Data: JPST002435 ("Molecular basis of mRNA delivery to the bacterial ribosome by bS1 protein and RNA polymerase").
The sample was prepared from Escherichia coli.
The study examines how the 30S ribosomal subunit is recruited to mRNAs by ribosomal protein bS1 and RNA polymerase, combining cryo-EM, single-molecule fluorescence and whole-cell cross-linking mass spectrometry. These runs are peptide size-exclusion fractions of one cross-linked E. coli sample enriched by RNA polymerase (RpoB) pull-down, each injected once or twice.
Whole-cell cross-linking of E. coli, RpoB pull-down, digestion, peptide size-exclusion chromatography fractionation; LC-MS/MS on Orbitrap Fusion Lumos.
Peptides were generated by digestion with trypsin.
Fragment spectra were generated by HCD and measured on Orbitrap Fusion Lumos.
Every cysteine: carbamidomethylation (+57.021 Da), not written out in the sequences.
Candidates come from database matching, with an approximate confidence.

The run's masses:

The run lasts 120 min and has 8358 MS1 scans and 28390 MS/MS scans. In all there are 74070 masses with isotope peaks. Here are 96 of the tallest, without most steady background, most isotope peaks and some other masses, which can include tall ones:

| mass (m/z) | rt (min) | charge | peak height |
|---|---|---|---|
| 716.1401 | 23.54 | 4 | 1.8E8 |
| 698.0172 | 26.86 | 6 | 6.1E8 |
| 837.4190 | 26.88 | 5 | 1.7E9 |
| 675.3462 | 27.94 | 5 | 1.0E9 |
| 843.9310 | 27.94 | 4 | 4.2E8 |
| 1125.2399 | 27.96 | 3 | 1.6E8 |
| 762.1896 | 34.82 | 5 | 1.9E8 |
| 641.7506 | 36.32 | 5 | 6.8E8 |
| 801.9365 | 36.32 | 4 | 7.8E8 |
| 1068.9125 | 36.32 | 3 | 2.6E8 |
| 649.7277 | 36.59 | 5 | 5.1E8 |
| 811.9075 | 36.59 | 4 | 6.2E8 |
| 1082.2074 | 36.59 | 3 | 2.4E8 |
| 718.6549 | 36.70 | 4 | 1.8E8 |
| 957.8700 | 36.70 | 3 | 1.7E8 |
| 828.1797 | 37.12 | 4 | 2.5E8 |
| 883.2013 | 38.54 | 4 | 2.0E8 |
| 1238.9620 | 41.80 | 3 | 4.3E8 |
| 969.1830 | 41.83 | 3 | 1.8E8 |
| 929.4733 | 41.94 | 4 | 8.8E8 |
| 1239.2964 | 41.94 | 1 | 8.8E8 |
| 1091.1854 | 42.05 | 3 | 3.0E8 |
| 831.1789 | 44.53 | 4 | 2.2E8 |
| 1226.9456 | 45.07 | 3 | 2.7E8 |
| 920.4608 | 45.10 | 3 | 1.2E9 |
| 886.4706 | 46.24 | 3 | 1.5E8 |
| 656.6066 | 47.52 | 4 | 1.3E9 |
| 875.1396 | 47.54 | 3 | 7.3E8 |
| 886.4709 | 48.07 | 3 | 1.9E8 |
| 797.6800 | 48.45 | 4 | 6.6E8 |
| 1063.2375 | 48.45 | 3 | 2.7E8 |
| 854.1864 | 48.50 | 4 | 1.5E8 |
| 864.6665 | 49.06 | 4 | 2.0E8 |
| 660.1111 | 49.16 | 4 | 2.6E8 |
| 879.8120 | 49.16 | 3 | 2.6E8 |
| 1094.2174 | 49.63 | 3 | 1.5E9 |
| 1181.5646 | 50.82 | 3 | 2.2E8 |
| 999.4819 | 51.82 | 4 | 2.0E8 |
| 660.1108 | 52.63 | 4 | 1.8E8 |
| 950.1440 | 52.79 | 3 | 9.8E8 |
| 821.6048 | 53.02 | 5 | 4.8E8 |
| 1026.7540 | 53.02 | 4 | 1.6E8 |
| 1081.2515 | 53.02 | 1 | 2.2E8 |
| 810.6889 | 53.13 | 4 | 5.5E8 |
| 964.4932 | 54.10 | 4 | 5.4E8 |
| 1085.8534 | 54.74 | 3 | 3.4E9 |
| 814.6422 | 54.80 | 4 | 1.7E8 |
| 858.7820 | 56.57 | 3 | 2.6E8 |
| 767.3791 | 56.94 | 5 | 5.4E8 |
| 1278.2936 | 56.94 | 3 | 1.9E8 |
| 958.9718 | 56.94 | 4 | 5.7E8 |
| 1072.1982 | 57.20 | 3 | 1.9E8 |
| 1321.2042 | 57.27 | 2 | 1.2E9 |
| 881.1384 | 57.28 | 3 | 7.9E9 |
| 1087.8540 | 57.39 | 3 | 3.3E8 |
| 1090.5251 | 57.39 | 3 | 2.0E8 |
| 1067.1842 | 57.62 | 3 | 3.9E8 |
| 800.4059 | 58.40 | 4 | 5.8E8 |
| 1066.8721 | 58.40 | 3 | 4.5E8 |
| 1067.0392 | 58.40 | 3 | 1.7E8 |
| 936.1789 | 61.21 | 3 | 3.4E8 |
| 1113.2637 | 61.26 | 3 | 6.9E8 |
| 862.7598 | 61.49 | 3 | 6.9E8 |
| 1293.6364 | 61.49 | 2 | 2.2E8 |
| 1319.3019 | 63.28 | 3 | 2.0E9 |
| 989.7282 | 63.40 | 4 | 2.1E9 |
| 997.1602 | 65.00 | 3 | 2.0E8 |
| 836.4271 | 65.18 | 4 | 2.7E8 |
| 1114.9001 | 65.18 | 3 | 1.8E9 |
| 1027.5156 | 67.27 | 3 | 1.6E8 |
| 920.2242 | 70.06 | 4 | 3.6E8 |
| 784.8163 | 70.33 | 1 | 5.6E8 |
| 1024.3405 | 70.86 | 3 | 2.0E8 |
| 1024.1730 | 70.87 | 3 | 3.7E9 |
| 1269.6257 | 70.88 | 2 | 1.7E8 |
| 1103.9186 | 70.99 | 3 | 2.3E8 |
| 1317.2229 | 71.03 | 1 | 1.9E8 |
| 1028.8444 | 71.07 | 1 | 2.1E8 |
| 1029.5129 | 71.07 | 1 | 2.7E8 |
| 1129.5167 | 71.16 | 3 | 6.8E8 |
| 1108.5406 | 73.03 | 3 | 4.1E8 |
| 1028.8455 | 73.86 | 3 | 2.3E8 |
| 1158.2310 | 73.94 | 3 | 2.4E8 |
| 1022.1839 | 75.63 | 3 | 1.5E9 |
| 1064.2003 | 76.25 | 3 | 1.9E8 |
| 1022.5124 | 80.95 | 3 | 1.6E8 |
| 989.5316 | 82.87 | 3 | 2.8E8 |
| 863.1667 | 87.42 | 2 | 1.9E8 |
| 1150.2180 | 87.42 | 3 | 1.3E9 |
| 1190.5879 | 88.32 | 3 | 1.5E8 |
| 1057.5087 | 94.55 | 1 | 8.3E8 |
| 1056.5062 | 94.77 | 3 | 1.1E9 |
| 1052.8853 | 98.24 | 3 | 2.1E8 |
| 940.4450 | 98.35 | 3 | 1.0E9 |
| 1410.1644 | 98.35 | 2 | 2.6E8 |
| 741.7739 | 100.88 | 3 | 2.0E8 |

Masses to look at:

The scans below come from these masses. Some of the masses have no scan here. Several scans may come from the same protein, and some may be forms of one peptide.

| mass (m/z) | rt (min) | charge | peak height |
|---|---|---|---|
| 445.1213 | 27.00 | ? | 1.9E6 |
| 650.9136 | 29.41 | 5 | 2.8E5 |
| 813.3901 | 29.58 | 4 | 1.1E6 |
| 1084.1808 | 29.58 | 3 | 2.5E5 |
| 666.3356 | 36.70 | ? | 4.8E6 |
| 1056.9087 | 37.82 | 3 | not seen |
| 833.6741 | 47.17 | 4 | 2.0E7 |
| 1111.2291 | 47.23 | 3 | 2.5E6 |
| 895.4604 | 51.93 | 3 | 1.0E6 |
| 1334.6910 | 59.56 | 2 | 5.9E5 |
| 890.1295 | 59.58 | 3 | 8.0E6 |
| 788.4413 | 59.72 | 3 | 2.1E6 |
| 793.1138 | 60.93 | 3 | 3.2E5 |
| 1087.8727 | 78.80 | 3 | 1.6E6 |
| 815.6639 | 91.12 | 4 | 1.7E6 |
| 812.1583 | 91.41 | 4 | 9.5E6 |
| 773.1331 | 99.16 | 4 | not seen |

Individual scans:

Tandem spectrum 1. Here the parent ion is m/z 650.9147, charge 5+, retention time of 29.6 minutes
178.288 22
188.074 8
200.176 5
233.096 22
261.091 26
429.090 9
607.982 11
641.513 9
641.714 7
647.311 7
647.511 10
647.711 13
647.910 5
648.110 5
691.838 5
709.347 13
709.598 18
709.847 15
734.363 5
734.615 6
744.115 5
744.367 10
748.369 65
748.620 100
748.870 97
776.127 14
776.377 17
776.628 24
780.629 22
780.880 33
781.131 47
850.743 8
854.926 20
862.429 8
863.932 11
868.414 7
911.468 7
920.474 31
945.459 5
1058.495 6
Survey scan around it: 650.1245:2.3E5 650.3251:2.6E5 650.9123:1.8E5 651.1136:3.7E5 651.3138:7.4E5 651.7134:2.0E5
Fragment annotation: 862.43: y9; 850.74: y24+++; 945.46: y27+++ +ANV; 261.09: b2 +ME; 233.10: a2; 647.31: prec-H2O^5; 647.51: prec-NH3^5; 647.71: prec-NH3^5 13C; 647.91: prec-NH3^5 13C2; 648.11: prec-NH3^5 13C3
ID: MEGVANVHLDALEHGDTIAFMHSVQDGAASK, probability 60%

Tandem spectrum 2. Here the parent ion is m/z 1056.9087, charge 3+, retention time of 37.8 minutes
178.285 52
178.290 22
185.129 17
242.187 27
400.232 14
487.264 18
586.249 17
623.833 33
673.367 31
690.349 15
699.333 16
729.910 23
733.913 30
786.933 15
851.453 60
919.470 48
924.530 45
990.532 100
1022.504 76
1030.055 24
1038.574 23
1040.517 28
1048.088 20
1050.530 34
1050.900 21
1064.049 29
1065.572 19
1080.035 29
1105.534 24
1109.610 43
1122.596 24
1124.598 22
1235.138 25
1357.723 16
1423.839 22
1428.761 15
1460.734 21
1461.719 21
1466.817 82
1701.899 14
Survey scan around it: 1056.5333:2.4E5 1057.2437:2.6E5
Fragment annotation: 400.23: y3 +PQR; 487.26: y4 +S; 924.53: y8; 1038.57: y9 +N; 1109.61: y10 +A; 1466.82: y13 +PFI; 733.91: y13++; 623.83: b11++; 673.37: b12++ +V; 729.91: b13++ +L; 786.93: b14++ +N; 1701.90: b15 +E; 851.45: b15++; 1030.06: b18++ +PFI; 1065.57: b19++ +A; 1122.60: b20++ +N; 1050.90: prec-NH3+++; 185.13: int IA
ID: ITEGRHPVVEQVLNEPFIANPLNLSPQR with an M+1 precursor, probability 90%

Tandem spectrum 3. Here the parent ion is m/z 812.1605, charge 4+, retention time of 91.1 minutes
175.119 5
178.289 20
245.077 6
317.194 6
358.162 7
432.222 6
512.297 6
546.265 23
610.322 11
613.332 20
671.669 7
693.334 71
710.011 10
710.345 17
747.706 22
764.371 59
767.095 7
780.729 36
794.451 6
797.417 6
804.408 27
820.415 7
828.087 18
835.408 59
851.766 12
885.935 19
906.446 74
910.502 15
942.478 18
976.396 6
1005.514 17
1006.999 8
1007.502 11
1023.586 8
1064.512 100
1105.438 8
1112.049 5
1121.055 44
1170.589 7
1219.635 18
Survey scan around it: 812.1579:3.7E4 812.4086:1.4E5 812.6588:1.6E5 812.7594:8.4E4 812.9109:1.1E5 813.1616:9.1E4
Fragment annotation: 175.12: y1 +R; 317.19: y3 +AA; 432.22: y4 +D; 546.27: y5 +N; 693.33: y6 +F; 764.37: y7 +A; 835.41: y8 +A; 906.45: y9 +A; 1005.51: y10 +V; 613.33: b5; 797.42: b7 +PS; 910.50: b8 +L; 1023.59: b9 +L; 512.30: b9++; 820.42: b14++; 885.94: b15++ +M; 942.48: b16++ +L; 1007.00: b17++ +E; 671.67: b17+++; 1064.51: b18++ +D; 710.01: b18+++; 1121.06: b19++ +L; 747.71: b19+++; 1170.59: b20++ +V; 780.73: b20+++; 804.41: b21+++ +A; 828.09: b22+++ +A; 851.77: b23+++ +A; 1112.05: b19-H2O++; 245.08: int ED; 358.16: int EID; 710.35: b18+++ 13C; 1007.50: b17++ 13C
ID: RVEIDPSLLEDDKEMLEDLVAAAFNDAAR, probability 99%

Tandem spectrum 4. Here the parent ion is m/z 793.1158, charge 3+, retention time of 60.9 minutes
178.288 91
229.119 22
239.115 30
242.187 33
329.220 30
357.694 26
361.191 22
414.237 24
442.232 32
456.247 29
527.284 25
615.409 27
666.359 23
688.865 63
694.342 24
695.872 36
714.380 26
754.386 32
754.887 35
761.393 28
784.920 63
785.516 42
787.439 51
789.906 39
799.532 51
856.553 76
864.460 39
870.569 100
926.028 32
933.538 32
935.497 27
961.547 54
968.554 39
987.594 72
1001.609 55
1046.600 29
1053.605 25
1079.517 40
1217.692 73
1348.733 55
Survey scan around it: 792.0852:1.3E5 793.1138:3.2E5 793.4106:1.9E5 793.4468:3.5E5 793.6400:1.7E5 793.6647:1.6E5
Fragment annotation: 785.52: y7; 856.55: y8 +A; 987.59: y9 +M; 926.03: y17++; 961.55: y18++ +A; 1046.60: y20++ +GI; 456.25: b5; 527.28: b6 +A; 695.87: b14++; 761.39: b15++ +M; 242.19: y2-H2O; 787.44: prec-NH3+++
ID: AAE(me)GIAPKPLDANQMAALVELLK, probability 25% or AAEGIAPKPLDANQMAALVE(me)LLK, probability 10%
Same sequence; the site is what is uncertain.

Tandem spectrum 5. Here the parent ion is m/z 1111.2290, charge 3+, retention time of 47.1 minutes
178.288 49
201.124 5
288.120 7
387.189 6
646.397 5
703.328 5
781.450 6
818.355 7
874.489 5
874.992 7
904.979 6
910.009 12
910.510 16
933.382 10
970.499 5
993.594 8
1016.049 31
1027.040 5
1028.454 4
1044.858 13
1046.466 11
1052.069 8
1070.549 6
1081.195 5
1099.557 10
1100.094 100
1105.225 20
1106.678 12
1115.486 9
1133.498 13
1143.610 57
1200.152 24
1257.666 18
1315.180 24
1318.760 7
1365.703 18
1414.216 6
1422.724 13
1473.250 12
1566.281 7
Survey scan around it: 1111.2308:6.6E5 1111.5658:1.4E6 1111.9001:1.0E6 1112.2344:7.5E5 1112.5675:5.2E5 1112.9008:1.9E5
Fragment annotation: 646.40: y6; 993.59: y9 +PLH; 1106.68: y10 +I; 1318.76: y12 +PD; 781.45: y14++ +SR; 874.49: y15++ +W; 910.01: y16++ +A; 1016.05: y18++ +PD; 1100.09: y20++ +PA; 1143.61: y21++ +S; 1200.15: y22++ +L; 1257.67: y23++ +D; 1315.18: y24++ +D; 1365.70: y25++ +T; 1422.72: y26++ +N; 1473.25: y27++ +T; 1566.28: y29++ +GE; 201.12: b2 +VT; 387.19: b4 +GE; 703.33: b7 +TNT; 818.36: b8 +D; 933.38: b9 +D; 1046.47: b10 +L; 1133.50: b11 +S; 1414.22: y26-NH3++; 1028.45: b10-H2O; 1115.49: b11-H2O; 1105.23: prec-H2O+++; 288.12: int TGE; 874.99: y15++ 13C; 910.51: y16++ 13C
ID: VTGETNTDDLSPAPDAWSRPDIPLHALAMLK, probability 99%

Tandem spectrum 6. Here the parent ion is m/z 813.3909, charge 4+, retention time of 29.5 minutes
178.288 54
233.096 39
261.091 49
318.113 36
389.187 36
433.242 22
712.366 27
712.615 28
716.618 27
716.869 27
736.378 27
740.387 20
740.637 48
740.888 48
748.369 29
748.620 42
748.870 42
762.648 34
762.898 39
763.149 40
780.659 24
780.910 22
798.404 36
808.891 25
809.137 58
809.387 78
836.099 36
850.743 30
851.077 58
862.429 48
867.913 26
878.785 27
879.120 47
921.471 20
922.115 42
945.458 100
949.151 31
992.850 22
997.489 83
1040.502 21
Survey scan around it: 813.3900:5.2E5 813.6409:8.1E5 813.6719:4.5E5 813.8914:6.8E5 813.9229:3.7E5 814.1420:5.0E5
Fragment annotation: 433.24: y5; 862.43: y9; 867.91: y17++; 850.74: y24+++; 945.46: y27+++ +ANV; 997.49: y29+++ +GV; 748.37: y29++++; 1040.50: y30+++ +E; 261.09: b2 +ME; 318.11: b3 +G; 233.10: a2; 808.89: prec-H2O++++; 809.14: prec-NH3++++; 748.62: y29++++ 13C; 748.87: y29++++ 13C2; 809.39: prec-NH3++++ 13C; 851.08: y24+++ 13C
ID: MEGVANVHLDALEHGDTIAFMHSVQDGAASK, probability 90%

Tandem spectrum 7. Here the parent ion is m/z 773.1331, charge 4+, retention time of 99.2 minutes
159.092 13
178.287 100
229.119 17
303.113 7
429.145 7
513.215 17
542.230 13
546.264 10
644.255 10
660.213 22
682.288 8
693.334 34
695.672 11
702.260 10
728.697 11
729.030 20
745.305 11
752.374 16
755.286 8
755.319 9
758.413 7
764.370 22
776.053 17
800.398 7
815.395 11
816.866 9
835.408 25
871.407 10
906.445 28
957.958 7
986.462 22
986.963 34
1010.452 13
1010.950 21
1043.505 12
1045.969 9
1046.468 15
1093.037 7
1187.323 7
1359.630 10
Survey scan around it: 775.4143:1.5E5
Against scan 3, the neutral mass is about 156.11 Da lighter. Recurring here: scan 3's y5, y6, y7, y8 and y9. Shifted by that mass, divided by the ion's charge: that scan's b18++ to 986.46 (b17++ here).
Fragment annotation: 546.26: y5; 693.33: y6 +F; 764.37: y7 +A; 835.41: y8 +A; 906.45: y9 +A; 229.12: b2 +VE; 986.46: b17++; 986.96: b17++ 13C
ID: VEIDPSLLEDDKEMLEDLVAAAFNDAAR, probability 90%

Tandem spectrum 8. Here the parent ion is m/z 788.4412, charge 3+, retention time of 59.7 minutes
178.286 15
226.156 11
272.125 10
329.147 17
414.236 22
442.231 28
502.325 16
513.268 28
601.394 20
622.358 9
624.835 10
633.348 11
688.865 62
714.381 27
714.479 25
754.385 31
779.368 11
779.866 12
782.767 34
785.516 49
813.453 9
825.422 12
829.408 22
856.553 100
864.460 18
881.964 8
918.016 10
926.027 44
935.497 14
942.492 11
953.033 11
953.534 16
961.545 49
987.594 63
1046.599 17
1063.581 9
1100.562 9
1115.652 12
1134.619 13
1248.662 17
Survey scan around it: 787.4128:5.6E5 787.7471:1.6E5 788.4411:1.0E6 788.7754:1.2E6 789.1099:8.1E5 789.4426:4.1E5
Fragment annotation: 502.33: y4; 601.39: y5 +V; 714.48: y6 +L; 785.52: y7 +A; 856.55: y8 +A; 987.59: y9 +M; 1115.65: y10 +Q; 813.45: y15++; 926.03: y17++ +PK; 961.55: y18++ +A; 1046.60: y20++ +GI; 272.13: b3 +AAE; 329.15: b4 +G; 442.23: b5 +I; 513.27: b6 +A; 1063.58: b11; 1134.62: b12 +A; 1248.66: b13 +N; 624.84: b13++; 688.87: b14++ +Q; 754.39: b15++ +M; 825.42: b17++ +AA; 881.96: b18++ +L; 953.03: y18-NH3++; 414.24: a5; 782.77: prec-NH3+++; 226.16: int PK; 622.36: int PKPLDA; 953.53: y18-NH3++ 13C
ID: AAEGIAPKPLDANQMAALVELLK, probability 99%

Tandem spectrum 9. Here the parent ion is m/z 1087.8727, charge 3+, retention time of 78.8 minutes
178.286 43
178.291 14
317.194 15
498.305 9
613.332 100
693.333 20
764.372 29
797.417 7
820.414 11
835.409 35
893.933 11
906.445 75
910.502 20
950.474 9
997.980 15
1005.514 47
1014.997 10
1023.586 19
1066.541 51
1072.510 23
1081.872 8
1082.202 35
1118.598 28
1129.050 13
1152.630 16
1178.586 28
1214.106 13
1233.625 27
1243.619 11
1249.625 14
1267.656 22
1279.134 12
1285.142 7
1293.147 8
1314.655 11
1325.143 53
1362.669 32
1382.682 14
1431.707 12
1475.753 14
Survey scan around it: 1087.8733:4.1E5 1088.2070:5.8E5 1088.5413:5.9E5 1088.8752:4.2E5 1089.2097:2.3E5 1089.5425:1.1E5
Compared with scan 3, this peptide measures about 15.98 Da heavier. Recurring here: that scan's b9, b14++, y3, y6, y7, y8, y9 and y10. Moved by the same mass, divided by the ion's charge: scan 3's b15++ to 893.93, b16++ to 950.47, b17++ to 1015.00, b18++ to 1072.51, b19++ to 1129.05.
Fragment annotation: 317.19: y3 +AAR; 693.33: y6 +FND; 764.37: y7 +A; 835.41: y8 +A; 906.45: y9 +A; 1005.51: y10 +V; 1118.60: y11 +L; 1233.63: y12 +D; 1362.67: y13 +E; 1475.75: y14 +L; 997.98: y18++; 1325.14: y24++; 498.31: b4; 613.33: b5 +D; 797.42: b7 +PS; 910.50: b8 +L; 1023.59: b9 +L; 1152.63: b10 +E; 1267.66: b11 +D; 1382.68: b12 +D; 820.41: b14++ +KE; 893.93: b15++ +M(ox); 950.47: b16++ +L; 1015.00: b17++ +E; 1072.51: b18++ +D; 1129.05: b19++ +L; 1178.59: b20++ +V; 1214.11: b21++ +A; 1249.63: b22++ +A; 1285.14: b23++ +A; 1293.15: y24-CH4SO++; 1066.54: prec-CH4SO+++; 1081.87: prec-H2O+++; 1082.20: prec-NH3+++
ID: RVEIDPSLLEDDKEM(ox)LEDLVAAAFNDAAR, probability 99%

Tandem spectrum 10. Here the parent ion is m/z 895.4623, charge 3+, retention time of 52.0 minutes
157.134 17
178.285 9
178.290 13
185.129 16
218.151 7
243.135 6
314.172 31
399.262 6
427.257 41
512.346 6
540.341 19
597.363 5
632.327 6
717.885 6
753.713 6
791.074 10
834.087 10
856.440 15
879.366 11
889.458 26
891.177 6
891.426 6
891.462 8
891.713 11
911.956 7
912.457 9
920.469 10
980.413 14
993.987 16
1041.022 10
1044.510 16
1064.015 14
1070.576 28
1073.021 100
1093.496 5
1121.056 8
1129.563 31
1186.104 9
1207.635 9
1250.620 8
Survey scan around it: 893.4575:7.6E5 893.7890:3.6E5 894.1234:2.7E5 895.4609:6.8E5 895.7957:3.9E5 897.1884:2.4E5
Fragment annotation: 218.15: y2 +AK; 632.33: y6; 1070.58: y10; 1207.64: y11 +H; 717.89: y13++ +NI; 920.47: y17++; 993.99: y18++ +M(ox); 1044.51: y19++ +T; 1073.02: y20++ +G; 1129.56: y21++ +L; 1186.10: y22++ +L; 791.07: y22+++; 834.09: y23+++ +E; 185.13: b2 +AI; 314.17: b3 +E; 427.26: b4 +L; 540.34: b5 +L; 597.36: b6 +G; 1250.62: b12; 911.96: y17-NH3++; 1041.02: y20-CH4SO++; 1064.02: y20-H2O++; 1121.06: y21-NH3++; 157.13: a2; 399.26: a4; 512.35: a5; 889.46: prec-H2O+++; 243.14: int IE; 912.46: y17-NH3++ 13C
ID: AIELLGTM(ox)QGGYNIHPLIDALDDAK, probability 99%

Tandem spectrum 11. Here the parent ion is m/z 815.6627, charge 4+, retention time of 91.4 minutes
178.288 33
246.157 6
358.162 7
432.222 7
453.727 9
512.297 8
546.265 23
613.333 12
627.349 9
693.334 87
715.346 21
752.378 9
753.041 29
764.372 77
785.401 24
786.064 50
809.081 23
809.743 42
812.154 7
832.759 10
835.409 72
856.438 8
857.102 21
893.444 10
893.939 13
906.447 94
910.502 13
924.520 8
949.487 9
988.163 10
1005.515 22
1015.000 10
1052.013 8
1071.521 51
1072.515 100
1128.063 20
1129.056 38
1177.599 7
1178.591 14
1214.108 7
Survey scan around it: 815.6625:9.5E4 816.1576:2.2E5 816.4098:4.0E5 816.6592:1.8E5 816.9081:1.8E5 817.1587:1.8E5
Fragment annotation: no assignments
ID: no confident match

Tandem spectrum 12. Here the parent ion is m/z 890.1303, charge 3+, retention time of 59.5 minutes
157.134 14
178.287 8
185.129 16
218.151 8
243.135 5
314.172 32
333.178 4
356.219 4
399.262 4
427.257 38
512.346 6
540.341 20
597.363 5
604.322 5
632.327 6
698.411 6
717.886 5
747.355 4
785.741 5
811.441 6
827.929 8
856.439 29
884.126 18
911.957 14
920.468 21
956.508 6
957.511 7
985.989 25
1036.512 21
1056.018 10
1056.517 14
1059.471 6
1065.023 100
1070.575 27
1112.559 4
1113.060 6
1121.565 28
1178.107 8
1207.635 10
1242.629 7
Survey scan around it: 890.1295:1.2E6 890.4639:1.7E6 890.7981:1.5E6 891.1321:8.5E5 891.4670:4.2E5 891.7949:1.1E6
Against scan 10, the neutral mass is about 16.00 Da lighter. The peaks in common include that scan's b5, b6, y2, y6, y10, y11, y13++ and y17++. Moved by the same mass, divided by the ion's charge: scan 10's y18++ to 985.99, y19++ to 1036.51, y20++ to 1065.02, y21++ to 1121.57, y22++ to 1178.11.
Fragment annotation: 218.15: y2 +AK; 333.18: y3 +D; 632.33: y6 +ALD; 747.36: y7 +D; 1070.58: y10 +PLI; 1207.64: y11 +H; 604.32: y11++; 717.89: y13++ +NI; 827.93: y15++ +GY; 856.44: y16++ +G; 920.47: y17++ +Q; 985.99: y18++ +M; 1036.51: y19++ +T; 1065.02: y20++ +G; 1121.57: y21++ +L; 1178.11: y22++ +L; 785.74: y22+++; 1242.63: y23++ +E; 185.13: b2 +AI; 314.17: b3 +E; 427.26: b4 +L; 540.34: b5 +L; 597.36: b6 +G; 698.41: b7 +T; 957.51: b9 +MQ; 911.96: y17-NH3++; 1056.02: y20-H2O++; 1056.52: y20-NH3++; 1112.56: y21-H2O++; 1113.06: y21-NH3++; 811.44: b8-H2O; 157.13: a2; 399.26: a4; 512.35: a5; 884.13: prec-H2O+++; 243.14: int IE; 356.22: int IEL
ID: AIELLGTMQGGYNIHPLIDALDDAK, probability 99%

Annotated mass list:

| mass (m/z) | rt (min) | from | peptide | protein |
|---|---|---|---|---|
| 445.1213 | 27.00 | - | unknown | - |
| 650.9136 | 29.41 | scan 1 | MEGVANVHLDALEHGDTIAFMHSVQDGAASK (uncertain) | mutS, if the peptide is right |
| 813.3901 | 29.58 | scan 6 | MEGVANVHLDALEHGDTIAFMHSVQDGAASK | mutS |
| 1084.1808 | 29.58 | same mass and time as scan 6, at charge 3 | MEGVANVHLDALEHGDTIAFMHSVQDGAASK | mutS |
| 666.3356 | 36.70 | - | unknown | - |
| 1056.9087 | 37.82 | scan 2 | ITEGRHPVVEQVLNEPFIANPLNLSPQR with an M+1 precursor | mutS |
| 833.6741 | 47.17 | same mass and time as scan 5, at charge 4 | VTGETNTDDLSPAPDAWSRPDIPLHALAMLK | acnB |
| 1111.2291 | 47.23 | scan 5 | VTGETNTDDLSPAPDAWSRPDIPLHALAMLK | acnB |
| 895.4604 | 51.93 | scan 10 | AIELLGTM(ox)QGGYNIHPLIDALDDAK | acnB |
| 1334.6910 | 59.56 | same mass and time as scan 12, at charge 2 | AIELLGTMQGGYNIHPLIDALDDAK | acnB |
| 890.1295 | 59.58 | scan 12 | AIELLGTMQGGYNIHPLIDALDDAK | acnB |
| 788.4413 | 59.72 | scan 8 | AAEGIAPKPLDANQMAALVELLK | acnB |
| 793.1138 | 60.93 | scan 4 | AAE(me)GIAPKPLDANQMAALVELLK (only a guess) | acnB, if the peptide is right |
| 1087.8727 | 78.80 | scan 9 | RVEIDPSLLEDDKEM(ox)LEDLVAAAFNDAAR | ybaB |
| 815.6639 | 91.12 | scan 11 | unknown | - |
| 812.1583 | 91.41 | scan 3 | RVEIDPSLLEDDKEMLEDLVAAAFNDAAR | ybaB |
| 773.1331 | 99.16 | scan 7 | VEIDPSLLEDDKEMLEDLVAAAFNDAAR | ybaB |

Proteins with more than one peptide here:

- Scans 2 and 6: 2 peptides of DNA mismatch repair protein MutS (mutS, P23909). These scans cover residues 580-607 and 739-769 of its 853 residues. Scan 1 may belong here too.
- Scans 3, 7 and 9: 2 peptides of Nucleoid-associated protein YbaB (ybaB, P0A8B7). These scans cover residues 54-82 of its 109 residues.
- Scans 5, 8, 10 and 12: 3 peptides of Aconitate hydratase B (acnB, P36683). These scans cover residues 13-35, 86-110 and 173-203 of its 865 residues. Scan 4 may belong here too.